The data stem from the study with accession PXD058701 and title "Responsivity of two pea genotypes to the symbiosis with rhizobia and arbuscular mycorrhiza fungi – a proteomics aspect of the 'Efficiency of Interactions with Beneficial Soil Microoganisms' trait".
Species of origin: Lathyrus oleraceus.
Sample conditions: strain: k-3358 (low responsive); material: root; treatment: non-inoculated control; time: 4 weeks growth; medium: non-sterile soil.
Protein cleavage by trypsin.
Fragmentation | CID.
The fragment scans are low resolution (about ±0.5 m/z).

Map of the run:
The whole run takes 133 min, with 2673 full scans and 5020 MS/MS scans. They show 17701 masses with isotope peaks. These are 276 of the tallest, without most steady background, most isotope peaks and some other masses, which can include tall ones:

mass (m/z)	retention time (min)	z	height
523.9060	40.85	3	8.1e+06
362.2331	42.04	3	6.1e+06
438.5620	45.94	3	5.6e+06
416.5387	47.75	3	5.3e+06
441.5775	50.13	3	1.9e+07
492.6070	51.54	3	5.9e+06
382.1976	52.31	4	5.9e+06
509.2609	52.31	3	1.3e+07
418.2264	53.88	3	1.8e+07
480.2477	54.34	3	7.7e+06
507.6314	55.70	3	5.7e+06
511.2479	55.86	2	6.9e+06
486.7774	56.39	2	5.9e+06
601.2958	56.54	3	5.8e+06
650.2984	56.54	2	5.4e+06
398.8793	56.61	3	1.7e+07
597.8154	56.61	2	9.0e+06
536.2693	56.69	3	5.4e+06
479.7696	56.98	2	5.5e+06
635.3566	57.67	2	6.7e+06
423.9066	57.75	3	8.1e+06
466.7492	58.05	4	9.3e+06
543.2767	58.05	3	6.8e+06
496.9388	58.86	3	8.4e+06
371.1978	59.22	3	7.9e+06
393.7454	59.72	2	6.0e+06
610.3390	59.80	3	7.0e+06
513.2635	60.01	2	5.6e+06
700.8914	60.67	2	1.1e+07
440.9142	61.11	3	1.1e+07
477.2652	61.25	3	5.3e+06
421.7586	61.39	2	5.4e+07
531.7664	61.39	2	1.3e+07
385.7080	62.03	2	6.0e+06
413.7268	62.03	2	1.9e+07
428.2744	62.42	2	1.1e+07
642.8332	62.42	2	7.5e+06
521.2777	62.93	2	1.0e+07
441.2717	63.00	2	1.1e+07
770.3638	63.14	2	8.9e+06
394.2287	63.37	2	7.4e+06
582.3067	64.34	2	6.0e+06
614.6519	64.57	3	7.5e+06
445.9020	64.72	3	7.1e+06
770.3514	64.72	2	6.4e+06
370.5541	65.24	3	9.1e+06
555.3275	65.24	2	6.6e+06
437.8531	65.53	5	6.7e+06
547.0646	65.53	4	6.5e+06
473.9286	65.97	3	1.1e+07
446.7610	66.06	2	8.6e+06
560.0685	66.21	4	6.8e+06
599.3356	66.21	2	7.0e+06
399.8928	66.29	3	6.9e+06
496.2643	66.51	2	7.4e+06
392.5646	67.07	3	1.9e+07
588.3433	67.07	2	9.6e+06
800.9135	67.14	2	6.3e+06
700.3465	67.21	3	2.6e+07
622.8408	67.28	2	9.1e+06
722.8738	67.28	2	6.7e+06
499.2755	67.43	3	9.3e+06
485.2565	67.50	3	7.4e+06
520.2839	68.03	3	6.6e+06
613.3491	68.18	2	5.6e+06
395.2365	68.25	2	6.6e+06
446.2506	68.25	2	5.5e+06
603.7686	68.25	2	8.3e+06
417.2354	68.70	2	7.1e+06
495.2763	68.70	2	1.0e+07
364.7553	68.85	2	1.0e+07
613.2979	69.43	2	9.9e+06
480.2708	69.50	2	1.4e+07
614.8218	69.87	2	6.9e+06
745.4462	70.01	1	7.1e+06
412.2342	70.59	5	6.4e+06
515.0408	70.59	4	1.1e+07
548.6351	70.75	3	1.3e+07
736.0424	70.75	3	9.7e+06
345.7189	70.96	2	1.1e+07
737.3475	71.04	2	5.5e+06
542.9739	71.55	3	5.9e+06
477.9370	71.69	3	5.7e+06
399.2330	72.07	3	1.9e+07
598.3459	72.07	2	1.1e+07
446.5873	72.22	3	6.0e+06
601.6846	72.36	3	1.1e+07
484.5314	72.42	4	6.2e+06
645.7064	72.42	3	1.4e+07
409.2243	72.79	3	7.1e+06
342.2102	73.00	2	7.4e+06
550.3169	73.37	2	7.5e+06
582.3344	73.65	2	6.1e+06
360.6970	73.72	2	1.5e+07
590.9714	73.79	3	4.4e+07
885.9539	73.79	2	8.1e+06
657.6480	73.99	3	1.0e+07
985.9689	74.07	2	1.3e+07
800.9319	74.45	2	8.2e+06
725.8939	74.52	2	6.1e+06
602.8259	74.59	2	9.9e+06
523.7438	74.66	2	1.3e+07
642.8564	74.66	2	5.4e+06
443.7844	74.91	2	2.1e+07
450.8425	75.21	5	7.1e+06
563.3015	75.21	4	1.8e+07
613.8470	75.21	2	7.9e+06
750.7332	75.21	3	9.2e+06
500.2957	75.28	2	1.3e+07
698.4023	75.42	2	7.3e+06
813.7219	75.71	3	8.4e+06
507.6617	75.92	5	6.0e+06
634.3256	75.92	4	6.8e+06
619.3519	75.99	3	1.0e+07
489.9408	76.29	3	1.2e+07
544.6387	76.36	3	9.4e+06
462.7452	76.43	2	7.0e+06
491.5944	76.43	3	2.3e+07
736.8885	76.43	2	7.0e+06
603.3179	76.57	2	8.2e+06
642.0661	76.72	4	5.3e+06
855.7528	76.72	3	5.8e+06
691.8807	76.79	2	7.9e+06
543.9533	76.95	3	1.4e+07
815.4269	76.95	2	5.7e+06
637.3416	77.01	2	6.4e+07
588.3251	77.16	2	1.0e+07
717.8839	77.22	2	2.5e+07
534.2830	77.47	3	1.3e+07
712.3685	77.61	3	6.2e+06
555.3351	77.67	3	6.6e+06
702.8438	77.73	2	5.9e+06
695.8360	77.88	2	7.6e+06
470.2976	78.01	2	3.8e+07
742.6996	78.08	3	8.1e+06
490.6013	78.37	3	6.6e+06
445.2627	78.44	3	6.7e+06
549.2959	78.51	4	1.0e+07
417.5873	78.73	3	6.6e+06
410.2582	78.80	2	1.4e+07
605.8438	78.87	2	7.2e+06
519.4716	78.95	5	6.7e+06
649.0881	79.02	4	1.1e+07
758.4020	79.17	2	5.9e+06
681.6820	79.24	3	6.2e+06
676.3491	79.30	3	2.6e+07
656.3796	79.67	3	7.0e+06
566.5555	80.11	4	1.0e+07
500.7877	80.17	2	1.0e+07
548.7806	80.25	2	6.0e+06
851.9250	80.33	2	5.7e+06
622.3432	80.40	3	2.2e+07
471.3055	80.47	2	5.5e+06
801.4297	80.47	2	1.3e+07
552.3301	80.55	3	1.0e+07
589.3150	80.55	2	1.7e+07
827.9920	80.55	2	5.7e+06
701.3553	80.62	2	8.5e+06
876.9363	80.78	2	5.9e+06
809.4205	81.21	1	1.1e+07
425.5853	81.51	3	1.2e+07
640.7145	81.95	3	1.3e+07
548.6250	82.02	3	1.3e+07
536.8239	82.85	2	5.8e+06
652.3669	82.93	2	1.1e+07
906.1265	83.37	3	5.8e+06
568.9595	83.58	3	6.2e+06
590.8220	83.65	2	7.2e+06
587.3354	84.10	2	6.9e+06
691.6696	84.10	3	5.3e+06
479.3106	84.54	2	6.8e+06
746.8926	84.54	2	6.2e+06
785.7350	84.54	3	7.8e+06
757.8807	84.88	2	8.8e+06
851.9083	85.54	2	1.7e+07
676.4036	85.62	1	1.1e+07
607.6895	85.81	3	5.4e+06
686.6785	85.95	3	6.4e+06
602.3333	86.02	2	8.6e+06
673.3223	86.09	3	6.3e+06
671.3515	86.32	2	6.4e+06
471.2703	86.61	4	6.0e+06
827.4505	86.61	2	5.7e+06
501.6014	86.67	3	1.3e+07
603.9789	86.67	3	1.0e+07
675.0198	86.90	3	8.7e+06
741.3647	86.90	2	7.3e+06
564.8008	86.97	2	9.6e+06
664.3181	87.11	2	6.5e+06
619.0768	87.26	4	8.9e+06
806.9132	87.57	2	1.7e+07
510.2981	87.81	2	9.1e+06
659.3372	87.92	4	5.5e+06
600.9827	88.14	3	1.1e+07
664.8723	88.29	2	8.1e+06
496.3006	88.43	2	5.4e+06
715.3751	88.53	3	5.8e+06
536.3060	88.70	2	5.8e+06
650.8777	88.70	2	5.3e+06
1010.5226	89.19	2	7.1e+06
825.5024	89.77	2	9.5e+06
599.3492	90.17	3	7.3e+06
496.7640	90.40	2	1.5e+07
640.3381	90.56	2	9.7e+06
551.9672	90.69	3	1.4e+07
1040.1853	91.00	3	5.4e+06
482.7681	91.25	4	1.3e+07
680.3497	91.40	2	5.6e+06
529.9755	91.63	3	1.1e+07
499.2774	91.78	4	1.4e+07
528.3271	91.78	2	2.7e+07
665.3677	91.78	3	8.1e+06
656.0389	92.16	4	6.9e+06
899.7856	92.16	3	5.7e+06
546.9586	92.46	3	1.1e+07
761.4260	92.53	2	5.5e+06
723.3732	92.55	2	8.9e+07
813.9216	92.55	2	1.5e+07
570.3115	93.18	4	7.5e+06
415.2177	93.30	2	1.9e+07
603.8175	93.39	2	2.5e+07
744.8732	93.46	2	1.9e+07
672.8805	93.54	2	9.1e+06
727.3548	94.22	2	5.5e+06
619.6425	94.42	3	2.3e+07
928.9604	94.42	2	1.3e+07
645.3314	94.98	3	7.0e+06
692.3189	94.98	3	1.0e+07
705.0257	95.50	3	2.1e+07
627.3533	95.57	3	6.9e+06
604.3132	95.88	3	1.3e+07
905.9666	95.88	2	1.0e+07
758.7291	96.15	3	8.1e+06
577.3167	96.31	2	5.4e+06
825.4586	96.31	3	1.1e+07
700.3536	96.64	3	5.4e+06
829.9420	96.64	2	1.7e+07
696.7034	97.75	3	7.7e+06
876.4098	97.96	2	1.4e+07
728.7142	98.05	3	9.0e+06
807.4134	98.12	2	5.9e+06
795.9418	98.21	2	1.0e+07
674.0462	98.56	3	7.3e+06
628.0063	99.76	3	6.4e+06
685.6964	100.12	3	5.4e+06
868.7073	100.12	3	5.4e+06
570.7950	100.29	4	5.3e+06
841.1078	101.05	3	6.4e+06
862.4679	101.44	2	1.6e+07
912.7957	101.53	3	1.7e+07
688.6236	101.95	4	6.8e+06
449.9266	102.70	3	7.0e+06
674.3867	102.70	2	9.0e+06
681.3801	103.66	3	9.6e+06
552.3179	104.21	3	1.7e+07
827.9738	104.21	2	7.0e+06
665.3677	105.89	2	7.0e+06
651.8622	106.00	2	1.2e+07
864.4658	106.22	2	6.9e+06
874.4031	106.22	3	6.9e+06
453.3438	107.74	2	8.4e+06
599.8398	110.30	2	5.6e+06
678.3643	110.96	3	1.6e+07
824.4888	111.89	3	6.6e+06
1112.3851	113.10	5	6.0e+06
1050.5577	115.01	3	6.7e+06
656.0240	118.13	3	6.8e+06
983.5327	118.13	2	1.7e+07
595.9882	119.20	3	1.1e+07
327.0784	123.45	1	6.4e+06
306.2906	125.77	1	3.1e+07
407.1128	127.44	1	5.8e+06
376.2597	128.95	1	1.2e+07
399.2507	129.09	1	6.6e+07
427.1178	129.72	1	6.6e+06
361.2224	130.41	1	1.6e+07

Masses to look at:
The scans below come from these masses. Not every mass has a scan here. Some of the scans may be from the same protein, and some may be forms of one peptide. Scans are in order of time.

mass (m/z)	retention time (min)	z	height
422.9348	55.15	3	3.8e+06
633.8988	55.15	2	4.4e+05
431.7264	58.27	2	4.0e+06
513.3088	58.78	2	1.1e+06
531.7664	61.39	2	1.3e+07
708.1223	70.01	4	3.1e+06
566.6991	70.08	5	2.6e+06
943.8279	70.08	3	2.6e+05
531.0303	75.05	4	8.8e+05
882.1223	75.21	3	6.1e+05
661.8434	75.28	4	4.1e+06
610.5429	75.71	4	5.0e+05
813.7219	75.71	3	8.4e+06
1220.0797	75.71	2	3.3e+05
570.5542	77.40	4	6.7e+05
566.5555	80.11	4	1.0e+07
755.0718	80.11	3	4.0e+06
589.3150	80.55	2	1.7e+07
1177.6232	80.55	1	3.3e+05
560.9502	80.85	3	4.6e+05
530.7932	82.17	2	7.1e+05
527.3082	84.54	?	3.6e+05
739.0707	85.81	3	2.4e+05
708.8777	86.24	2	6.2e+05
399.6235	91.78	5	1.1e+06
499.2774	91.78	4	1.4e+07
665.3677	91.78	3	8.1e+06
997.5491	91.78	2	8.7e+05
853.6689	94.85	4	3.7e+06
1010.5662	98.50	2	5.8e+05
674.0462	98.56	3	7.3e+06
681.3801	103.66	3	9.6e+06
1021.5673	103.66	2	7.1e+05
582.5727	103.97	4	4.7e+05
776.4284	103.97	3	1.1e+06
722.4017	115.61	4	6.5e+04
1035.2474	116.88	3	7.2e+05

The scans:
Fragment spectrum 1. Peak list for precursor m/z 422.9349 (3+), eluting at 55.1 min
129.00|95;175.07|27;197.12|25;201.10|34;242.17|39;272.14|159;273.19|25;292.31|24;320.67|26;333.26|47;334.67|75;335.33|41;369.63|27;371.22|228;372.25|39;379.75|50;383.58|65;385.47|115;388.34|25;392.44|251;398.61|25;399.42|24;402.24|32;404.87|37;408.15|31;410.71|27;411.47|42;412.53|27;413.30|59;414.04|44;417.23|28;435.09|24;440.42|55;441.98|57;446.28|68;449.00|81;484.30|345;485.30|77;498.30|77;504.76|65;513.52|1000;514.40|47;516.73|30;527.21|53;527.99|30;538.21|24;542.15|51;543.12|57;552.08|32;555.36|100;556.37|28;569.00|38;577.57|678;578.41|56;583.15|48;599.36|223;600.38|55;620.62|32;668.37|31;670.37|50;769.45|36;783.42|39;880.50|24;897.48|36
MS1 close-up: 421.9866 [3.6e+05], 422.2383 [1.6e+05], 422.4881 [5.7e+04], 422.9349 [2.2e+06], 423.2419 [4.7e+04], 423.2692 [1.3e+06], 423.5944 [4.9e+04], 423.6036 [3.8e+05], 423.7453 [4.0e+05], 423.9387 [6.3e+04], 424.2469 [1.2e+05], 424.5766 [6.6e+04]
Rank 1: IKKQGLDIVPR [0.99]
Source protein: Sucrose synthase (Sus1, Q9T0M9)
Ions assigned: 175.07: y1, 272.14: y2, 371.22: y3, 484.30: y4, 599.36: y5, 769.45: y7, 897.48: y8, 513.52: y9^2, 577.57: y10^2, 242.17: b2, 555.36: b5, 668.37: b6, 334.67: b6^2, 783.42: b7, 392.44: b7^2, 449.00: b8^2, 385.47: y7^2 or y10^3, 372.25: y3 iso1, 485.30: y4 iso1, 556.37: b5 iso1, 600.38: y5 iso1

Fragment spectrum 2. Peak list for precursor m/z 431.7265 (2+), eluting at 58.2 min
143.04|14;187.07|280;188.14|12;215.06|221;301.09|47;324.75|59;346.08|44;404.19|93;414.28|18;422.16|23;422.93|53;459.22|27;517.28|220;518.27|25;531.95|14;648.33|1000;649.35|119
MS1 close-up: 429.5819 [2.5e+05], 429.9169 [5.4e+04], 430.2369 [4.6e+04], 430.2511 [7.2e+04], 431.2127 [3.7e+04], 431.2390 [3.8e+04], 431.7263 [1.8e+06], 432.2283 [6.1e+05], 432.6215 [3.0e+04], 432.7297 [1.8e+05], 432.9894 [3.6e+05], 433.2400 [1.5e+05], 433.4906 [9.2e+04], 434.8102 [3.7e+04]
Rank 1: TLMLNDR [0.98]
Source protein: Sucrose synthase (Sus1, Q9T0M9)
Ions assigned: 404.19: y3, 517.28: y4, 648.33: y5, 324.75: y5^2, 215.06: b2, 346.08: b3, 459.22: b4, 187.07: a2, 422.93: precursor-18^2, 518.27: y4 iso1, 649.35: y5 iso1

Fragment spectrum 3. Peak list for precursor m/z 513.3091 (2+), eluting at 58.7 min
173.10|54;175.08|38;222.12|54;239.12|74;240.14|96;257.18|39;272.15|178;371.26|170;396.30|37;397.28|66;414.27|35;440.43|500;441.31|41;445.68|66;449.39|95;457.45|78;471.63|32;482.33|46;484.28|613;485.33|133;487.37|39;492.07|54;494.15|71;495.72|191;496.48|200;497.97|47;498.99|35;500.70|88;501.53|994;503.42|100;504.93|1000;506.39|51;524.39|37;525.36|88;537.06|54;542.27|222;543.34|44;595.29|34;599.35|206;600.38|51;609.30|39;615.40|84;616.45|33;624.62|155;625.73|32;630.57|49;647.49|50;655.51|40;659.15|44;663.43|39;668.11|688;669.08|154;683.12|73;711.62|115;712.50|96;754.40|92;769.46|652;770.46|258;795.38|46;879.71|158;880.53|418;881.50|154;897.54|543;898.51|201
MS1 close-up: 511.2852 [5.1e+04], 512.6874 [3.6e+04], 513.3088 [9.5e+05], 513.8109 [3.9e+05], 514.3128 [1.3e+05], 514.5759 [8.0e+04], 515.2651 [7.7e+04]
Against scan 1, this peptide measures about 241.18 Da lighter. The peaks in common include scan 1's y1, y2, y3, y4, y5, y7 and y8. Moved by the same mass: that scan's b7 to 542.27 (b5 here).
Rank 1: KQGLDIVPR [0.99]
Source protein: Sucrose synthase (Sus1, Q9T0M9)
Ions assigned: 175.08: y1, 272.15: y2, 371.26: y3, 484.28: y4, 599.35: y5, 769.46: y7, 897.54: y8, 449.39: y8^2, 257.18: b2, 542.27: b5, 655.51: b6, 754.40: b7, 880.53: y8-17, 440.43: y8-18^2, 239.12: b2-18, 240.14: b2-17, 525.36: b5-17, 485.33: y4 iso1, 543.34: b5 iso1, 600.38: y5 iso1, 770.46: y7 iso1, 881.50: y8-17 iso1, 898.51: y8 iso1

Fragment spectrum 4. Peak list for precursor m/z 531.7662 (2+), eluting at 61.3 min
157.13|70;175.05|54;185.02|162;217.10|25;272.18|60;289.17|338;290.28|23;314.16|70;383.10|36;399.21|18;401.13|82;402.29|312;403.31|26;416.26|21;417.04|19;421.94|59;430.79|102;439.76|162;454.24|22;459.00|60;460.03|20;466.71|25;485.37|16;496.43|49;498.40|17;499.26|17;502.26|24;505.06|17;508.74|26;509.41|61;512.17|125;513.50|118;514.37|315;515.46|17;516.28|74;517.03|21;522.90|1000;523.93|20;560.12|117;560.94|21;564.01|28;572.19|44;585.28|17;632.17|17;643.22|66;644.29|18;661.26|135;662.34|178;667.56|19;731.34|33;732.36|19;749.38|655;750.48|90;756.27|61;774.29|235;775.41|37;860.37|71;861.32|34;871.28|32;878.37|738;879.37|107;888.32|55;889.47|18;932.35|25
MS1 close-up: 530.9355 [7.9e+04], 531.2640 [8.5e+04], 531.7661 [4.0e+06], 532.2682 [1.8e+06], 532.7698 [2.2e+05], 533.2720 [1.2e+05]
Rank 1: ALESEMLNR [0.99]
Source protein: Sucrose synthase (Sus1, Q9T0M9)
Ions assigned: 175.05: y1, 289.17: y2, 402.29: y3, 662.34: y5, 749.38: y6, 878.37: y7, 439.76: y7^2, 496.43: y8^2, 185.02: b2, 314.16: b3, 401.13: b4, 661.26: b6, 774.29: b7, 888.32: b8, 272.18: y2-17, 516.28: y4-17, 731.34: y6-18, 430.79: y7-18^2, 383.10: b4-18, 512.17: b5-18, 643.22: b6-18, 756.27: b7-18, 871.28: b8-17, 502.26: a5, 522.90: precursor-18^2, 403.31: y3 iso1, 750.48: y6 iso1, 775.41: b7 iso1, 879.37: y7 iso1, 889.47: b8 iso1

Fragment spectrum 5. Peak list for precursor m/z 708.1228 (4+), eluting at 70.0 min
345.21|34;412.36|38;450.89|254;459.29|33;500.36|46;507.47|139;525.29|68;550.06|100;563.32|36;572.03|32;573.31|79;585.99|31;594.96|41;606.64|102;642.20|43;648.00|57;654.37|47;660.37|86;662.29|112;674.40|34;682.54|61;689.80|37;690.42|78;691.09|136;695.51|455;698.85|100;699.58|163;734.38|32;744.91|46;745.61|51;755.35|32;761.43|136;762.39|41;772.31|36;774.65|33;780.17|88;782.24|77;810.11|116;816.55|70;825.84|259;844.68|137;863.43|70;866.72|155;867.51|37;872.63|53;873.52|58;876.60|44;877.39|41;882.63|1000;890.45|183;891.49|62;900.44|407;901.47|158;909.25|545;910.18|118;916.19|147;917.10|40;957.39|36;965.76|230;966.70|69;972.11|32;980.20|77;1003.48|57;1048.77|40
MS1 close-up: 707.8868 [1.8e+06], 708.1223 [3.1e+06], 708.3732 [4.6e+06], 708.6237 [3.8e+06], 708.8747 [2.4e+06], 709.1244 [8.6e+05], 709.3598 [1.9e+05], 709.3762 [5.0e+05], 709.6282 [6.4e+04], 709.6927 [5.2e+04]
Rank 1: GKGILQHHQVIAEFEEIPEENRQK [0.99]
Source protein: Sucrose synthase (Sus1, Q9T0M9)
Ions assigned: 674.40: y5, 900.44: y7, 450.89: y7^2, 507.47: y8^2, 810.11: y13^2, 866.72: y14^2, 916.19: y15^2, 980.20: y16^2, 1048.77: y17^2, 699.58: y17^3, 734.38: b7, 550.06: b10^2, 780.17: b14^2, 844.68: b15^2, 909.25: b16^2, 965.76: b17^2, 606.64: b11^2 or b16^3, 901.47: y7 iso1

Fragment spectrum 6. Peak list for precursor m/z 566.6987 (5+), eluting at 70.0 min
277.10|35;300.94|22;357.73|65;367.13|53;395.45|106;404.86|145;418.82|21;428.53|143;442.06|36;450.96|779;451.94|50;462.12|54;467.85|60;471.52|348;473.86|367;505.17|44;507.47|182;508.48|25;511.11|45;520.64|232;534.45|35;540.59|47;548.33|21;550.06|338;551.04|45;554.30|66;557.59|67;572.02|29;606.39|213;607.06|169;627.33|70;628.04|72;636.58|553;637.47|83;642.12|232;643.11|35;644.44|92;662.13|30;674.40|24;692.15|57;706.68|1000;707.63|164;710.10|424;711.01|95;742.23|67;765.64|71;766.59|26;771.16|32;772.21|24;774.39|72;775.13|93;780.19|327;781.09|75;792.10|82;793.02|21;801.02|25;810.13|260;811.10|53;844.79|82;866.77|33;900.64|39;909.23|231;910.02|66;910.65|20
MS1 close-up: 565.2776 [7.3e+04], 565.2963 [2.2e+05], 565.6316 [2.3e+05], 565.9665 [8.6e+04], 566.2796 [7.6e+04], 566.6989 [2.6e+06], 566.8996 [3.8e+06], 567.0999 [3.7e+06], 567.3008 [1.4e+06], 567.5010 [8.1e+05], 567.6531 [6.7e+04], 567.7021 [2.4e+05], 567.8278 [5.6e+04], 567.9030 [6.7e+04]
The same neutral mass as scan 5, at another charge and at about the same time. The peaks in common include scan 5's b10^2, b14^2, b15^2, b16^2, y5, y7^2, y8^2 and y13^2.
Rank 1: GKGILQHHQVIAEFEEIPEENRQK [0.90]
Source protein: Sucrose synthase (Sus1, Q9T0M9)
Ions assigned: 674.40: y5, 450.96: y7^2, 507.47: y8^2, 636.58: y10^2, 710.10: y11^2, 774.39: y12^2, 810.13: y13^2, 550.06: b10^2, 642.12: b12^2, 428.53: b12^3, 706.68: b13^2, 471.52: b13^3, 780.19: b14^2, 520.64: b14^3, 844.79: b15^2, 909.23: b16^2, 606.39: b11^2 or b16^3

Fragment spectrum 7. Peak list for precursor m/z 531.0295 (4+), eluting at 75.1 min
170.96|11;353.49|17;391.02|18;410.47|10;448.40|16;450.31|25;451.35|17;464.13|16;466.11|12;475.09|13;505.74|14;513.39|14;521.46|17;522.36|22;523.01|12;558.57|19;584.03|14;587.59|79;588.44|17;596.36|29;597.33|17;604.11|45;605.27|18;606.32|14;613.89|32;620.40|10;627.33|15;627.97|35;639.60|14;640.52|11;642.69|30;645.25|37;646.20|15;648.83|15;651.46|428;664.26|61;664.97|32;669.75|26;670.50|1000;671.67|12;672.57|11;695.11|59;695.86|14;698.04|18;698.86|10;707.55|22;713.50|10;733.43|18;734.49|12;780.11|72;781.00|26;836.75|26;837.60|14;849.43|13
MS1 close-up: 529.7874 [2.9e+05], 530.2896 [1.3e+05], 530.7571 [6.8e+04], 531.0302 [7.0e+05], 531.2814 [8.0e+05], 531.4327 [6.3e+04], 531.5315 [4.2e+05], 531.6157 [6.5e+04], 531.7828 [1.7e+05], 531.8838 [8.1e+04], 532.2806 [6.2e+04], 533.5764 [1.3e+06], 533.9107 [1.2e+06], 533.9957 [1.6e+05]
Rank 1: LGAAHLGLSQYDDAIASYKK [0.99]
Source protein: Hsp70-Hsp90 organizing protein 2 (KIW84_025240, A0A9D4YIN8)
Ions assigned: 596.36: y5, 587.59: y10^2, 651.46: y11^2, 695.11: y12^2, 780.11: y14^2, 836.75: y15^2, 670.50: y19^3, 450.31: b5, 613.89: b12^2

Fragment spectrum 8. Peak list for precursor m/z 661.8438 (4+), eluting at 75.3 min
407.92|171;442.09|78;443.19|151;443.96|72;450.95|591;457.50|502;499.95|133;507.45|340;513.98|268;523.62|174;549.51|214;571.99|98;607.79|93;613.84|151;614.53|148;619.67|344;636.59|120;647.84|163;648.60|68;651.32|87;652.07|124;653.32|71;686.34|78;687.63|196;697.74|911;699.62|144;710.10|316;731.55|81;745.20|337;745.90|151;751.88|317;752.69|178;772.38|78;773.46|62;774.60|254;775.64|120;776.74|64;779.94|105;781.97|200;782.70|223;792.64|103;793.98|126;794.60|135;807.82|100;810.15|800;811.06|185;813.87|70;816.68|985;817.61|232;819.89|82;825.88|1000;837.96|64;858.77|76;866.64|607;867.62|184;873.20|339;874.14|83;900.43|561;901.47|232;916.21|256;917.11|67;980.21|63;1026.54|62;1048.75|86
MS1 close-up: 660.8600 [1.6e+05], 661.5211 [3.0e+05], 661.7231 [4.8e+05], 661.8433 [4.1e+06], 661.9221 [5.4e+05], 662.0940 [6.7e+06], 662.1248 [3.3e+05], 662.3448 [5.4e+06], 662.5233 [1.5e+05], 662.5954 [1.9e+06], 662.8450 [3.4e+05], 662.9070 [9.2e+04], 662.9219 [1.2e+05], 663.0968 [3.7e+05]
Compared with scan 6, the neutral mass is about 185.11 Da lighter. Recurring here: that scan's y7^2, y8^2, y10^2, y11^2, y12^2 and y13^2. Shifted by that mass, divided by the ion's charge: scan 6's b10^2 to 457.50 (b8^2 here), b13^2 to 613.84 (b11^2 here), b14^2 to 687.63 (b12^2 here), b15^2 to 751.88 (b13^2 here), b16^2 to 816.68 (b14^2 here).
Rank 1: GILQHHQVIAEFEEIPEENRQK [0.99]
Source protein: Sucrose synthase (Sus1, Q9T0M9)
Ions assigned: 900.43: y7, 450.95: y7^2, 507.45: y8^2, 636.59: y10^2, 710.10: y11^2, 774.60: y12^2, 810.15: y13^2, 866.64: y14^2, 916.21: y15^2, 980.21: y16^2, 1048.75: y17^2, 699.62: y17^3, 745.20: y18^3, 686.34: b6, 407.92: b7^2, 457.50: b8^2, 1026.54: b9, 513.98: b9^2, 613.84: b11^2, 687.63: b12^2, 751.88: b13^2, 816.68: b14^2, 873.20: b15^2, 549.51: b10^2 or b5, 901.47: y7 iso1

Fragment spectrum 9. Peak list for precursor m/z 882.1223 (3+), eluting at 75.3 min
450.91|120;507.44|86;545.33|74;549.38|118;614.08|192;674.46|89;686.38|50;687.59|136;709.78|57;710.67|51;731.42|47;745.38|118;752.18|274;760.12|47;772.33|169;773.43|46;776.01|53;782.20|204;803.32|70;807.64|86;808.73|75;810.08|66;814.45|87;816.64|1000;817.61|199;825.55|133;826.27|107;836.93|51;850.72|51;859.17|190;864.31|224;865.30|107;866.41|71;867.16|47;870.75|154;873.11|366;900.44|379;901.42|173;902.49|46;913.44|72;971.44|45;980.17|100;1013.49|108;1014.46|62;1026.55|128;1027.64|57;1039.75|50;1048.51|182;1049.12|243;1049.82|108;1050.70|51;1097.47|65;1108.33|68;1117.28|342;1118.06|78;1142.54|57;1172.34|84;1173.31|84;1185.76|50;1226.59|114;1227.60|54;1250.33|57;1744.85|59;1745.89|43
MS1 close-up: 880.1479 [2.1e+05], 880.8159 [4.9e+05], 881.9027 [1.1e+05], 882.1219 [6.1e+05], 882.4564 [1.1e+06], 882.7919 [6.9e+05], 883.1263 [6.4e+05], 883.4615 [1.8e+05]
The same neutral mass as scan 8, at another charge and at about the same time. Recurring here: that scan's y7, y7^2, y8^2, y11^2, y13^2, y16^2, y17^2 and y18^3.
Rank 1: GILQHHQVIAEFEEIPEENRQK [0.99]
Source protein: Sucrose synthase (Sus1, Q9T0M9)
Ions assigned: 545.33: y4, 674.46: y5, 803.32: y6, 900.44: y7, 450.91: y7^2, 1013.49: y8, 507.44: y8^2, 1142.54: y9, 709.78: y11^2, 810.08: y13^2, 980.17: y16^2, 1048.51: y17^2, 1117.28: y18^2, 745.38: y18^3, 825.55: y20^3, 686.38: b6, 814.45: b7, 913.44: b8, 1026.55: b9, 1097.47: b10, 1226.59: b11, 614.08: b11^2, 687.59: b12^2, 752.18: b13^2, 816.64: b14^2, 1744.85: b15, 873.11: b15^2, 1185.76: b20^2, 807.64: b14-18^2, 549.38: b5 or b10^2, 901.42: y7 iso1, 1014.46: y8 iso1, 1027.64: b9 iso1, 1227.60: b11 iso1, 1745.89: b15 iso1

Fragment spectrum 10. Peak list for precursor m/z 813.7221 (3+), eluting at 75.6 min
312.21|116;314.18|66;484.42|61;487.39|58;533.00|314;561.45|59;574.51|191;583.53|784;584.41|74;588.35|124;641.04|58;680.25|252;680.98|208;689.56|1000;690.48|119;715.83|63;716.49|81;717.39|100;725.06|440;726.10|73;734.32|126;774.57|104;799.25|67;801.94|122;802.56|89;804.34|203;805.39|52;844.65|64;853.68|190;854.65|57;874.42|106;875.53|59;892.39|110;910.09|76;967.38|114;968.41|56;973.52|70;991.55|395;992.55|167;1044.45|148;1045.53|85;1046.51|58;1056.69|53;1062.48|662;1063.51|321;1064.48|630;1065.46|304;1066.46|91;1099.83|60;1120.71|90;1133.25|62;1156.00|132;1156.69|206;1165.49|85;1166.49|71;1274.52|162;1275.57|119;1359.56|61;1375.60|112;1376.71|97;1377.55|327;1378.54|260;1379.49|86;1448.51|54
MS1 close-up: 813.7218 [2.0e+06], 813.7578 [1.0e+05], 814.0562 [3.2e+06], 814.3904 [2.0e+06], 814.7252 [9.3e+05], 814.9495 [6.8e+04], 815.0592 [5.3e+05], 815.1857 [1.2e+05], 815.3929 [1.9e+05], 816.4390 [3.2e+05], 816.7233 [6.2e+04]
Rank 1: KAEEYLGTVAPDTPYSEFEHR [0.99]
Source protein: Sucrose synthase (Sus1, Q9T0M9)
Ions assigned: 312.21: y2, 588.35: y4, 717.39: y5, 804.34: y6, 967.38: y7, 484.42: y7^2, 1064.48: y8, 533.00: y8^2, 1165.49: y9, 583.53: y9^2, 641.04: y10^2, 1377.55: y11, 689.56: y11^2, 1448.51: y12, 725.06: y12^2, 774.57: y13^2, 910.09: y16^2, 1120.71: y19^2, 1156.00: y20^2, 734.32: b6, 892.39: b8, 1062.48: b10, 1274.52: b12, 1375.60: b13, 1133.25: b20^2, 1359.56: y11-18, 715.83: y12-18^2, 874.42: b8-18, 973.52: b9-18, 680.25: y11-18^2 or b13-17^2, 991.55: y17^2 or b9, 805.39: y6 iso1, 875.53: b8-18 iso1, 968.41: y7 iso1, 1063.51: b10 iso1, 1065.46: y8 iso1, 1166.49: y9 iso1, 1275.57: b12 iso1, 1376.71: b13 iso1, 1378.54: y11 iso1

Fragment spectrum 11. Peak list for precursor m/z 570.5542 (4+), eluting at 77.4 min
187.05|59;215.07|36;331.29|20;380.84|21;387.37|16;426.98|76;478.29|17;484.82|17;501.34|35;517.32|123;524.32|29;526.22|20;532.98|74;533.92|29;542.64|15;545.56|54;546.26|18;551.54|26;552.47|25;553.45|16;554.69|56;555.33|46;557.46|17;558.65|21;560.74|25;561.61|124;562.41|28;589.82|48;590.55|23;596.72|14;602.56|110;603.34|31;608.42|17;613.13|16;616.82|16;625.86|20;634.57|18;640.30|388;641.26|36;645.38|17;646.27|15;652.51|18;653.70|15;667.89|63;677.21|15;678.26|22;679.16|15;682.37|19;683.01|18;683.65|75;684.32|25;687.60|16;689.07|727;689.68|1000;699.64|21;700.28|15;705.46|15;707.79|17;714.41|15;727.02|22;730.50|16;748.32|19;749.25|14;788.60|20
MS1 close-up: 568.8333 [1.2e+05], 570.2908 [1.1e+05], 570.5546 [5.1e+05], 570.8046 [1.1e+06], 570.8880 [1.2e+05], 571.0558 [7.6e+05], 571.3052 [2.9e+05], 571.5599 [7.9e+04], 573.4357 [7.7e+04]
Rank 1: TLM(+15.99)LNDRIQNPDSLQHVLR [0.99]
Source protein: Sucrose synthase (Sus1, Q9T0M9)
Ions assigned: 524.32: y4, 532.98: y9^2, 589.82: y10^2, 602.56: y15^3, 640.30: y16^3, 689.07: y17^3, 215.07: b2, 187.05: a2

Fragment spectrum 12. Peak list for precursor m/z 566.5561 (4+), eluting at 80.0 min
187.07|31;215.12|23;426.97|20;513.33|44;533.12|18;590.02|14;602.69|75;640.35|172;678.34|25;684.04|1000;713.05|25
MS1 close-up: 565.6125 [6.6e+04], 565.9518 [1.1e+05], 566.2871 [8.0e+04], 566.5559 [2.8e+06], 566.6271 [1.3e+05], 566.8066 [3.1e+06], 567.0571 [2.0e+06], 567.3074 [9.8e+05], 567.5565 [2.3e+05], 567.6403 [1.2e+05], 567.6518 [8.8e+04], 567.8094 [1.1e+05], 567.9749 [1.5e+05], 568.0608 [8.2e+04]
Against scan 11, the neutral mass is about 15.99 Da lighter. Shared peaks include scan 11's b2 and y15^3. Shifted by that mass, divided by the ion's charge: scan 11's y17^3 to 684.04.
Rank 1: TLMLNDRIQNPDSLQHVLR [0.90]
Source protein: Sucrose synthase (Sus1, Q9T0M9)
Ions assigned: 602.69: y15^3, 684.04: y17^3, 215.12: b2, 187.07: a2

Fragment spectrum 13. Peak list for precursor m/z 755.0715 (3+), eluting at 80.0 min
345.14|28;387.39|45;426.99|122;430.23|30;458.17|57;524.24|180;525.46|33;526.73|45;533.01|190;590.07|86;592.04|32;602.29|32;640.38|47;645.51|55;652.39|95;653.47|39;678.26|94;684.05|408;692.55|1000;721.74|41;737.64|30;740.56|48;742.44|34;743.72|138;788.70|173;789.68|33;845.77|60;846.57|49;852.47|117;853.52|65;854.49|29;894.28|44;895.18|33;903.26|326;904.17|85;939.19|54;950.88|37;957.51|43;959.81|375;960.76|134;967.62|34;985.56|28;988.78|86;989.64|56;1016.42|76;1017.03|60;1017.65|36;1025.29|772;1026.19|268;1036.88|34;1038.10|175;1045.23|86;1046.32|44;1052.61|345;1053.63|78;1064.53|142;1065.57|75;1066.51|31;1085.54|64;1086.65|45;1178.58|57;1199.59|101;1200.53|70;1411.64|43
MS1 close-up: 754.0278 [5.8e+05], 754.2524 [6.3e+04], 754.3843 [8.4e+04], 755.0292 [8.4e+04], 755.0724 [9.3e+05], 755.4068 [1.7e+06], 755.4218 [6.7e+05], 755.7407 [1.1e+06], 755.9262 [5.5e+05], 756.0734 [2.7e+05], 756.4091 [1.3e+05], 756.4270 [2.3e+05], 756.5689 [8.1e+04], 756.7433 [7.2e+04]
Compared with scan 11, this peptide measures about 16.00 Da lighter. The peaks in common include scan 11's y4, y9^2 and y10^2. Shifted by that mass, divided by the ion's charge: scan 11's y17^3 to 684.05.
Rank 1: TLMLNDRIQNPDSLQHVLR [0.99]
Source protein: Sucrose synthase (Sus1, Q9T0M9)
Ions assigned: 387.39: y3, 524.24: y4, 652.39: y5, 852.47: y7, 426.99: y7^2, 967.62: y8, 1064.53: y9, 533.01: y9^2, 1178.58: y10, 590.07: y10^2, 788.70: y13^2, 903.26: y15^2, 959.81: y16^2, 1025.29: y17^2, 684.05: y17^3, 957.51: b8, 1085.54: b9, 1199.59: b10, 1411.64: b12, 939.19: b16^2, 988.78: b17^2, 1045.23: b18^2, 653.47: y5 iso1, 853.52: y7 iso1, 1065.57: y9 iso1, 1086.65: b9 iso1, 1200.53: b10 iso1

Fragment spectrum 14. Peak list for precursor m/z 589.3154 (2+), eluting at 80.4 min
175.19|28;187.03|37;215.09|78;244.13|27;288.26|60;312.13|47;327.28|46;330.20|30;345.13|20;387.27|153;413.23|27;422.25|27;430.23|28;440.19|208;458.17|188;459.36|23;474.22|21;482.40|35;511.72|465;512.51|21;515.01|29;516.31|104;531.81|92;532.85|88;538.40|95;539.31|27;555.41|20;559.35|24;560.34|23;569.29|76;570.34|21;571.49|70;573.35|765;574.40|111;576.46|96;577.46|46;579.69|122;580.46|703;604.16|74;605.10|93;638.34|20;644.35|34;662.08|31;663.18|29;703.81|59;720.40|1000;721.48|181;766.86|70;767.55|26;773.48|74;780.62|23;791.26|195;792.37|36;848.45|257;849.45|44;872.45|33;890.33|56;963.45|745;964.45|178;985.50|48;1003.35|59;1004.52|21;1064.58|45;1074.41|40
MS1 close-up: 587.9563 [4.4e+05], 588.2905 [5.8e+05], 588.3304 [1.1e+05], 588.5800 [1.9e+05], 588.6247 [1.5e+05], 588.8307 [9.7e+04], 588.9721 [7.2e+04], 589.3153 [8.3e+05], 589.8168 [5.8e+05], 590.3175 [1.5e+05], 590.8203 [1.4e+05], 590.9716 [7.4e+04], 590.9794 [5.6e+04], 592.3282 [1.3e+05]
Rank 1: LTDGAFGEVLR [0.99]
Source protein: Sucrose synthase (Sus1, Q9T0M9)
Ions assigned: 175.19: y1, 288.26: y2, 387.27: y3, 516.31: y4, 573.35: y5, 720.40: y6, 848.45: y8, 963.45: y9, 1064.58: y10, 215.09: b2, 330.20: b3, 458.17: b5, 791.26: b8, 890.33: b9, 1003.35: b10, 312.13: b3-18, 440.19: b5-18, 644.35: b7-18, 872.45: b9-18, 985.50: b10-18, 187.03: a2, 430.23: a5, 580.46: precursor-18^2, 459.36: b5 iso1, 574.40: y5 iso1, 721.48: y6 iso1, 792.37: b8 iso1, 849.45: y8 iso1, 964.45: y9 iso1, 1004.52: b10 iso1

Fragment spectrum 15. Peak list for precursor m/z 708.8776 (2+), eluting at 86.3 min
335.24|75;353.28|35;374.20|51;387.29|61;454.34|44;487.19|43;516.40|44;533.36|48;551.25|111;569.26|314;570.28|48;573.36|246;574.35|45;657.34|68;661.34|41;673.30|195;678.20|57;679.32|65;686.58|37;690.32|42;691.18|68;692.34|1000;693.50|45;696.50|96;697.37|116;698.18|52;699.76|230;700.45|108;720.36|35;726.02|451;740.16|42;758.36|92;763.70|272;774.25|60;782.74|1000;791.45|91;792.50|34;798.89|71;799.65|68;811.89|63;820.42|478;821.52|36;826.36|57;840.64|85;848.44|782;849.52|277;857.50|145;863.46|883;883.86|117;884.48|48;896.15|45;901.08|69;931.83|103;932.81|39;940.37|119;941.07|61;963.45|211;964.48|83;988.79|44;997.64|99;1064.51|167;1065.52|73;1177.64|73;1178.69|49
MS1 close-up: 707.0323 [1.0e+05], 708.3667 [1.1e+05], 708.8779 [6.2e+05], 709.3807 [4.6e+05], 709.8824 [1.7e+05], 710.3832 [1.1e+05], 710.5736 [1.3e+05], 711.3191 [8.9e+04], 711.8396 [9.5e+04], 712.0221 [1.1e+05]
Relative to scan 14, the neutral mass is about 239.12 Da heavier. Recurring here: scan 14's y3, y4, y5, y6, y8, y9 and y10. Shifted by that mass: that scan's b2 to 454.34 (b4 here), b3 to 569.26 (b5 here), b5 to 697.37 (b7 here).
Rank 1: (-17.03)-QKLTDGAFGEVLR [0.99]
Source protein: Sucrose synthase (Sus1, Q9T0M9)
Ions assigned: 387.29: y3, 516.40: y4, 573.36: y5, 720.36: y6, 791.45: y7, 848.44: y8, 963.45: y9, 1064.51: y10, 1177.64: y11, 353.28: b3, 454.34: b4, 569.26: b5, 697.37: b7, 335.24: b3-18, 551.25: b5-18, 679.32: b7-18, 826.36: b8-18, 884.48: b9-17, 699.76: precursor-18^2, 570.28: b5 iso1, 574.35: y5 iso1, 698.18: b7 iso1, 792.50: y7 iso1, 849.52: y8 iso1, 964.48: y9 iso1, 1065.52: y10 iso1, 1178.69: y11 iso1

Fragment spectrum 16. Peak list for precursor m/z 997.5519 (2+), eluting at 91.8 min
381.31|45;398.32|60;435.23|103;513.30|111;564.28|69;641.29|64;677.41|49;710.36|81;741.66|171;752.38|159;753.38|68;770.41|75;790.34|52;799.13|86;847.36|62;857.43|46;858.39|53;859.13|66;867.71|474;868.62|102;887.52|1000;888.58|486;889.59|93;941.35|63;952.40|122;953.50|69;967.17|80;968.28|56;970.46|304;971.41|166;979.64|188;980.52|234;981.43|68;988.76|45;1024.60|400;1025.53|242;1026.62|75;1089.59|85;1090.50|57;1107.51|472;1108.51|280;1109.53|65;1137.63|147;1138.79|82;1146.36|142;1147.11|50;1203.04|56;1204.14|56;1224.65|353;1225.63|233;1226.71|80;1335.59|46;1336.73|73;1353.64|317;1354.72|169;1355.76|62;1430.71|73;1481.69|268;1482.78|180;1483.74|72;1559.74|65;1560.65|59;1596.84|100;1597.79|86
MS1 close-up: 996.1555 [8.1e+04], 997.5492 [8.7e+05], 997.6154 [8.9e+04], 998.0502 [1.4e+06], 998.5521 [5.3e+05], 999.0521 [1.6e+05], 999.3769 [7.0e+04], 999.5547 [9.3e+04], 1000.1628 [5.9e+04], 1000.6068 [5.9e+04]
Rank 1: LFHDKESLHPLLEFLR [0.99]
Source protein: Sucrose synthase (Sus1, Q9T0M9)
Ions assigned: 435.23: y3, 564.28: y4, 887.52: y7, 1024.60: y8, 1137.63: y9, 1224.65: y10, 1353.64: y11, 1481.69: y12, 741.66: y12^2, 1596.84: y13, 799.13: y13^2, 867.71: y14^2, 398.32: b3, 513.30: b4, 641.29: b5, 770.41: b6, 857.43: b7, 970.46: b8, 1107.51: b9, 1430.71: b12, 1559.74: b13, 1336.73: y11-17, 858.39: y14-18^2, 752.38: b6-18, 952.40: b8-18, 1089.59: b9-18, 888.58: y7 iso1, 971.41: b8 iso1, 1025.53: y8 iso1, 1108.51: b9 iso1, 1138.79: y9 iso1, 1225.63: y10 iso1, 1354.72: y11 iso1, 1482.78: y12 iso1, 1560.65: b13 iso1, 1597.79: y13 iso1

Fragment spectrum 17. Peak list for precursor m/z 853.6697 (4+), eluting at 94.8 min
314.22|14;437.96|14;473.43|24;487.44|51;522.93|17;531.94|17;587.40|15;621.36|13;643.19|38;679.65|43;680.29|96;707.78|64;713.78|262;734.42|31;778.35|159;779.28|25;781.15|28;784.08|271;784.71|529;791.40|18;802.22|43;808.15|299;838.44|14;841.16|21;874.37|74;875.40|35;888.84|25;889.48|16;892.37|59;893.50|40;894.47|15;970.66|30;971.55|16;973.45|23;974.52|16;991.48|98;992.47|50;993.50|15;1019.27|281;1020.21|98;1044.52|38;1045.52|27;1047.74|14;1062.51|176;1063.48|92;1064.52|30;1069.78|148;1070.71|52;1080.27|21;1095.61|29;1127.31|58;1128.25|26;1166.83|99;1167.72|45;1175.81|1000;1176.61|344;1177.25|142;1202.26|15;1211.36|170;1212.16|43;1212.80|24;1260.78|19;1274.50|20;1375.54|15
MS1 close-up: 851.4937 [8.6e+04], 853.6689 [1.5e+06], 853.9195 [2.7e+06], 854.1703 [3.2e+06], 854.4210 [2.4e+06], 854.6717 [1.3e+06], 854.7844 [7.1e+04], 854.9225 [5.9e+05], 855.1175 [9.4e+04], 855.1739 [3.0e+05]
Against scan 10, the neutral mass is about 972.51 Da heavier. Shared peaks include scan 10's b6, b8, b10 and b12. Shifted by that mass, divided by the ion's charge: scan 10's y7^2 to 970.66 (y15^2 here), y8^2 to 1019.27 (y16^2 here), y9^2 to 1069.78 (y17^2 here), y10^2 to 1127.31 (y18^2 here), y11^2 to 1175.81 (y19^2 here).
Rank 1: KAEEYLGTVAPDTPYSEFEHRFQEIGLER [0.99]
Source protein: Sucrose synthase (Sus1, Q9T0M9)
Ions assigned: 781.15: y12^2, 888.84: y14^2, 970.66: y15^2, 1019.27: y16^2, 1069.78: y17^2, 713.78: y17^3, 1127.31: y18^2, 1175.81: y19^2, 784.08: y19^3, 734.42: b6, 791.40: b7, 892.37: b8, 1062.51: b10, 1274.50: b12, 1044.52: b10-18, 778.35: y19-18^3 or y19-17^3, 808.15: y20^3 or b21^3, 991.48: y8 or b9, 1166.83: y19-18^2 or y19-17^2, 1211.36: y20^2 or b21^2, 893.50: b8 iso1, 1063.48: b10 iso1

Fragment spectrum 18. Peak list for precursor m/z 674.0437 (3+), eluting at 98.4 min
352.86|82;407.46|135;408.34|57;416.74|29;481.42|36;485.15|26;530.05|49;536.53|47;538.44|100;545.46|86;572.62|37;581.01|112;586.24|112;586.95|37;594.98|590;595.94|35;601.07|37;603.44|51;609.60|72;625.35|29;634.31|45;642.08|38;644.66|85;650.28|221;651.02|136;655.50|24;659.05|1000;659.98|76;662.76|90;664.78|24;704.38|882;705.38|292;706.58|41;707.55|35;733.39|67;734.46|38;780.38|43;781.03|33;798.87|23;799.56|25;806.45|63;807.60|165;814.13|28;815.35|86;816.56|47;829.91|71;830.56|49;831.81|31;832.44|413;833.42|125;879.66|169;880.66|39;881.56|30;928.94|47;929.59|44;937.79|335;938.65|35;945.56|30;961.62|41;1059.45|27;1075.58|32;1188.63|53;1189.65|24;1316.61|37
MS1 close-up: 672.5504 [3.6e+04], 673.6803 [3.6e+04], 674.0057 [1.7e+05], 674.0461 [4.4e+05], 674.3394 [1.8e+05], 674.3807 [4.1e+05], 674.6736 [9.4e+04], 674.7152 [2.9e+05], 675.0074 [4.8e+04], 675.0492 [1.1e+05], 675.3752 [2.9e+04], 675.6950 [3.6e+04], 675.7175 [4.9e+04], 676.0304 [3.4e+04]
Rank 1: VNVHALVVENLQPAEFLK [0.99]
Source protein: Sucrose synthase (Sus1, Q9T0M9)
Ions assigned: 704.38: y6, 352.86: y6^2, 945.56: y8, 644.66: y11^2, 634.31: b6, 733.39: b7, 961.62: b9, 481.42: b9^2, 1075.58: b10, 538.44: b10^2, 659.05: b12^2, 807.60: b15^2, 937.79: b17^2, 594.98: y10^2 or b11^2, 650.28: b12-18^2 or b12-17^2, 815.35: y7-17 or b8-17, 832.44: y7 or b8, 705.38: y6 iso1, 734.46: b7 iso1

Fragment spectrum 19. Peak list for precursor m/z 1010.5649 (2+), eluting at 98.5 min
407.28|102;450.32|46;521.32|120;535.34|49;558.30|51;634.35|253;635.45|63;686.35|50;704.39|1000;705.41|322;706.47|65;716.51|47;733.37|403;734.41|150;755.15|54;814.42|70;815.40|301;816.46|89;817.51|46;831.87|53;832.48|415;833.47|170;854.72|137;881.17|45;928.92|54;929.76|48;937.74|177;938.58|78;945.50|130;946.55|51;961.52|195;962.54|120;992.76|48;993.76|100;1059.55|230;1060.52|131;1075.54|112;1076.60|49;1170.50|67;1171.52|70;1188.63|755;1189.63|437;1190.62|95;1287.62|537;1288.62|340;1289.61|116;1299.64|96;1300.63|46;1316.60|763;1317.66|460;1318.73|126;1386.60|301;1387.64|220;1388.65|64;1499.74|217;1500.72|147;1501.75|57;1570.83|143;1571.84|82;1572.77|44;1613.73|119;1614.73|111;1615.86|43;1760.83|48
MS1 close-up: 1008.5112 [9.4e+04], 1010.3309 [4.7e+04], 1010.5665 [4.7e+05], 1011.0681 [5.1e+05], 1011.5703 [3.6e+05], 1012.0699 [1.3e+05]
Same neutral mass as scan 18, at another charge and at about the same time. The peaks in common include that scan's b6, b7, b9, b10, b17^2, y6 and y8.
Rank 1: VNVHALVVENLQPAEFLK [0.99]
Source protein: Sucrose synthase (Sus1, Q9T0M9)
Ions assigned: 407.28: y3, 704.39: y6, 945.50: y8, 1059.55: y9, 1188.63: y10, 1287.62: y11, 1386.60: y12, 1499.74: y13, 1570.83: y14, 854.72: y15^2, 450.32: b4, 521.32: b5, 634.35: b6, 733.37: b7, 961.52: b9, 1075.54: b10, 1316.60: b12, 1613.73: b15, 1760.83: b16, 937.74: b17^2, 686.35: y6-18, 716.51: b7-17, 1299.64: b12-17, 815.40: b8-17 or y7-17, 832.48: b8 or y7, 635.45: b6 iso1, 705.41: y6 iso1, 734.41: b7 iso1, 946.55: y8 iso1, 962.54: b9 iso1, 1060.52: y9 iso1, 1076.60: b10 iso1, 1189.63: y10 iso1, 1288.62: y11 iso1, 1300.63: b12-17 iso1, 1317.66: b12 iso1, 1387.64: y12 iso1, 1500.72: y13 iso1, 1571.84: y14 iso1, 1614.73: b15 iso1

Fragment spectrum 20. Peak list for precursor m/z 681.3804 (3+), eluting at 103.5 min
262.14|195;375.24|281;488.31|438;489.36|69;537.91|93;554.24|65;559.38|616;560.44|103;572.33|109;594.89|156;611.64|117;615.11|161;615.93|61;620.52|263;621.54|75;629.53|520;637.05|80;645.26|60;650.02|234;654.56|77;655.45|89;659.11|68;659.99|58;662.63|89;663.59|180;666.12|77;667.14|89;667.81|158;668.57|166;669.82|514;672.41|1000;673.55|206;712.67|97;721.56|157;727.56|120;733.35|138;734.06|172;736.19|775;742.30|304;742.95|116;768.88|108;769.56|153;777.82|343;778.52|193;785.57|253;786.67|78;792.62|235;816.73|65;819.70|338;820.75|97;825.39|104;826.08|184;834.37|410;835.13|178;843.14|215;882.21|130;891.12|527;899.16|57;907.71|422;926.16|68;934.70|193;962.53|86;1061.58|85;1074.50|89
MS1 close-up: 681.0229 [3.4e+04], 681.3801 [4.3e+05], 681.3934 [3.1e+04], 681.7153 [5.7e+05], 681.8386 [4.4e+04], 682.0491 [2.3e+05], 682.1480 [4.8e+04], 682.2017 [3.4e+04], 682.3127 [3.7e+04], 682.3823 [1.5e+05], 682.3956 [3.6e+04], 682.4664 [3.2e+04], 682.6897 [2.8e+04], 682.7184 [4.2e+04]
Rank 1: LDETLTANRNEILALLSR [0.99]
Source protein: Sucrose synthase (Sus1, Q9T0M9)
Ions assigned: 262.14: y2, 375.24: y3, 488.31: y4, 559.38: y5, 672.41: y6, 785.57: y7, 650.02: y11^2, 736.19: y13^2, 792.62: y14^2, 843.14: y15^2, 907.71: y16^2, 572.33: b5, 629.53: b11^2, 742.30: b13^2, 777.82: b14^2, 834.37: b15^2, 891.12: b16^2, 934.70: b17^2, 654.56: y6-18, 655.45: y6-17, 554.24: b5-18, 620.52: b11-18^2, 733.35: b13-18^2, 768.88: b14-18^2, 882.21: b16-18^2, 645.26: a6, 489.36: y4 iso1, 560.44: y5 iso1, 673.55: y6 iso1, 786.67: y7 iso1

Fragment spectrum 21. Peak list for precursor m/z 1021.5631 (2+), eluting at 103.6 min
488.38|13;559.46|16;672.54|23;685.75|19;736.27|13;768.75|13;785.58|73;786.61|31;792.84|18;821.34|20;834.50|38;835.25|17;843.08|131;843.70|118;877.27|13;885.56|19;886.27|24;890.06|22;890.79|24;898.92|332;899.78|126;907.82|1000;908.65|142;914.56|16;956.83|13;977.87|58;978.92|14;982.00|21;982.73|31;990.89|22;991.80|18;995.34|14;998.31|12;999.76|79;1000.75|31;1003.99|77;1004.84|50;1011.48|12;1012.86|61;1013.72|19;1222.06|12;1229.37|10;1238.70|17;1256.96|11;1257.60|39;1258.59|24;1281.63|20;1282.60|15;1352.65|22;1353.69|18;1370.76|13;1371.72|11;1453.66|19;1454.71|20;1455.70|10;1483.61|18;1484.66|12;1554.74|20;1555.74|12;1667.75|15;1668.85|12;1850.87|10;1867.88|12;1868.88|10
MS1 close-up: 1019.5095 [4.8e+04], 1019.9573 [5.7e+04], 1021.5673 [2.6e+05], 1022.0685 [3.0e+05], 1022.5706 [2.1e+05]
Same neutral mass as scan 20, in a different charge state and at about the same time. Shared peaks include scan 20's y6, y7, y15^2 and y16^2.
Rank 1: LDETLTANRNEILALLSR [0.99]
Source protein: Sucrose synthase (Sus1, Q9T0M9)
Ions assigned: 672.54: y6, 785.58: y7, 843.08: y15^2, 907.82: y16^2, 1257.60: b11, 898.92: y16-18^2, 1352.65: b12-18, 1012.86: precursor-18^2, 786.61: y7 iso1, 1258.59: b11 iso1

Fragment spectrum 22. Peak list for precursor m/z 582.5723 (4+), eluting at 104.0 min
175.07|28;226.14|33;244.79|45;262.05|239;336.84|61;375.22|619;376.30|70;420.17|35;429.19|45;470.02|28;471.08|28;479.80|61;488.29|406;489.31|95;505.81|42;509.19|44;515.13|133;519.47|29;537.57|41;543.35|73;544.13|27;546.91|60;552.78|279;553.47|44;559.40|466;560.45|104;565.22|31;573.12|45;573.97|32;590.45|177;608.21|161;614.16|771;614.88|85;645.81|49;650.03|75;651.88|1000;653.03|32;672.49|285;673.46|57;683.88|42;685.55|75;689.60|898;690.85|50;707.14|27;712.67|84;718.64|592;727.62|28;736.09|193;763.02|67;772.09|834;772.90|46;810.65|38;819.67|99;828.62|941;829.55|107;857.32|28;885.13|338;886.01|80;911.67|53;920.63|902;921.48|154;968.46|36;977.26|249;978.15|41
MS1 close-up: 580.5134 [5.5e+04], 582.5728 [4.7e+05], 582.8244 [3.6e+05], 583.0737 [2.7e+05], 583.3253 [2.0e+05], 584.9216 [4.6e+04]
Against scan 20, this peptide measures about 285.14 Da heavier. Recurring here: that scan's y2, y3, y4, y5, y6, y11^2 and y13^2. Moved by the same mass, divided by the ion's charge: scan 20's b5 to 857.32 (b7 here), b11^2 to 772.09 (b13^2 here), b13^2 to 885.13 (b15^2 here), b14^2 to 920.63 (b16^2 here), b15^2 to 977.26 (b17^2 here).
Rank 1: ERLDETLTANRNEILALLSR [0.99]
Source protein: Sucrose synthase (Sus1, Q9T0M9)
Ions assigned: 175.07: y1, 262.05: y2, 375.22: y3, 488.29: y4, 559.40: y5, 672.49: y6, 650.03: y11^2, 685.55: y12^2, 736.09: y13^2, 857.32: b7, 772.09: b13^2, 828.62: b14^2, 552.78: b14^3, 885.13: b15^2, 590.45: b15^3, 920.63: b16^2, 614.16: b16^3, 977.26: b17^2, 651.88: b17^3, 689.60: b18^3, 718.64: b19^3, 819.67: b14-18^2, 376.30: y3 iso1, 489.31: y4 iso1, 560.45: y5 iso1, 673.46: y6 iso1

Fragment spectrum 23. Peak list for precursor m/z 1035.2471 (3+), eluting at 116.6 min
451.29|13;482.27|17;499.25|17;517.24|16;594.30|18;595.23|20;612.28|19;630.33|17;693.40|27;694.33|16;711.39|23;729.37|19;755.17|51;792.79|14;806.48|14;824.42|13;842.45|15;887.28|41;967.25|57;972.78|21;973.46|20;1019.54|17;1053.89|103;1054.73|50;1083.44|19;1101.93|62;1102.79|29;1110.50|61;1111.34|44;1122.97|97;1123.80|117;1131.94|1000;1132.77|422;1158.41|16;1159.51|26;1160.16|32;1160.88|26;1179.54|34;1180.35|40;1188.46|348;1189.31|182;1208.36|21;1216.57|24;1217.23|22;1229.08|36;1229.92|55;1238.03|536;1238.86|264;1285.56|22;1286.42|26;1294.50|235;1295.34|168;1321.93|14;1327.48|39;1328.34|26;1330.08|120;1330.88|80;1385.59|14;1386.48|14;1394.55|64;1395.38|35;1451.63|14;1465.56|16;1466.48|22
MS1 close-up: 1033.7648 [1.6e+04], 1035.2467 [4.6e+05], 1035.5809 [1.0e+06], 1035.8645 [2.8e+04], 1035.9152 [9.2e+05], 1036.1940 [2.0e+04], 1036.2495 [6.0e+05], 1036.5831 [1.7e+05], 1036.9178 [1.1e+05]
Rank 1: STQEAIVLPPWVALAVRPRPGVWEYLR [0.90]
Source protein: Sucrose synthase (Sus1, Q9T0M9)
Ions assigned: 595.23: y15^3, 1131.94: y19^2, 1188.46: y20^2, 1238.03: y21^2, 1294.50: y22^2, 1330.08: y23^2, 1394.55: y24^2, 972.78: y25^3, 1327.48: b24^2, 711.39: b7-18, 1122.97: y19-18^2 or y19-17^2

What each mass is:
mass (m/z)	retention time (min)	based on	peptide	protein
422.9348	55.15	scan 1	IKKQGLDIVPR	Sus1
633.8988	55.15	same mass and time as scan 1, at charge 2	IKKQGLDIVPR	Sus1
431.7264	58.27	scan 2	TLMLNDR	Sus1
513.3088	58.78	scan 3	KQGLDIVPR	Sus1
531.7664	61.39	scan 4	ALESEMLNR	Sus1
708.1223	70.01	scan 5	GKGILQHHQVIAEFEEIPEENRQK	Sus1
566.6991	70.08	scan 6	GKGILQHHQVIAEFEEIPEENRQK	Sus1
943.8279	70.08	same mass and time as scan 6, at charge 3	GKGILQHHQVIAEFEEIPEENRQK	Sus1
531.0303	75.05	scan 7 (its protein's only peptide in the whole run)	LGAAHLGLSQYDDAIASYKK	Hsp70-Hsp90 organizing protein 2 (A0A9D4YIN8) (rests on one peptide)
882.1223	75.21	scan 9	GILQHHQVIAEFEEIPEENRQK	Sus1
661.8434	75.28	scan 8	GILQHHQVIAEFEEIPEENRQK	Sus1
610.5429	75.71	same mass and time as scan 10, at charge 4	KAEEYLGTVAPDTPYSEFEHR	Sus1
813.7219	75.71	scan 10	KAEEYLGTVAPDTPYSEFEHR	Sus1
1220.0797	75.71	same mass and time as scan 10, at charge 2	KAEEYLGTVAPDTPYSEFEHR	Sus1
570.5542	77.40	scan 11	TLM(+15.99)LNDRIQNPDSLQHVLR	Sus1
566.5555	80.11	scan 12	TLMLNDRIQNPDSLQHVLR	Sus1
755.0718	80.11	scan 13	TLMLNDRIQNPDSLQHVLR	Sus1
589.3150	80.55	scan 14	LTDGAFGEVLR	Sus1
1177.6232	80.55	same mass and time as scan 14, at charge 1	LTDGAFGEVLR	Sus1
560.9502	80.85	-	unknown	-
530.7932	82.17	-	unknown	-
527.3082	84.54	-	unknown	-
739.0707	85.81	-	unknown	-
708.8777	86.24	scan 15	(-17.03)-QKLTDGAFGEVLR	Sus1
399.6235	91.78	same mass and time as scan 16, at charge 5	LFHDKESLHPLLEFLR	Sus1
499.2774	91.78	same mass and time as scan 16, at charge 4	LFHDKESLHPLLEFLR	Sus1
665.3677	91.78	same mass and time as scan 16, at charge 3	LFHDKESLHPLLEFLR	Sus1
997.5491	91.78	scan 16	LFHDKESLHPLLEFLR	Sus1
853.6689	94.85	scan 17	KAEEYLGTVAPDTPYSEFEHRFQEIGLER	Sus1
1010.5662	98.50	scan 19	VNVHALVVENLQPAEFLK	Sus1
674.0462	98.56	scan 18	VNVHALVVENLQPAEFLK	Sus1
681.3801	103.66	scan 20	LDETLTANRNEILALLSR	Sus1
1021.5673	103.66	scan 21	LDETLTANRNEILALLSR	Sus1
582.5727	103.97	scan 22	ERLDETLTANRNEILALLSR	Sus1
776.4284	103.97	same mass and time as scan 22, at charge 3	ERLDETLTANRNEILALLSR	Sus1
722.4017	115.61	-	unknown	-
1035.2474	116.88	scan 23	STQEAIVLPPWVALAVRPRPGVWEYLR	Sus1

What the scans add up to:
- Scans 1, 2, 3, 4, 5, 6, 8, 9, 10, 11, 12, 13, 14, 15, 16, 17, 18, 19, 20, 21, 22 and 23: 16 peptides of Sucrose synthase (Sus1, Q9T0M9). These scans cover residues 14-33, 38-117, 168-183, 191-238 and 312-331 of its 806 residues.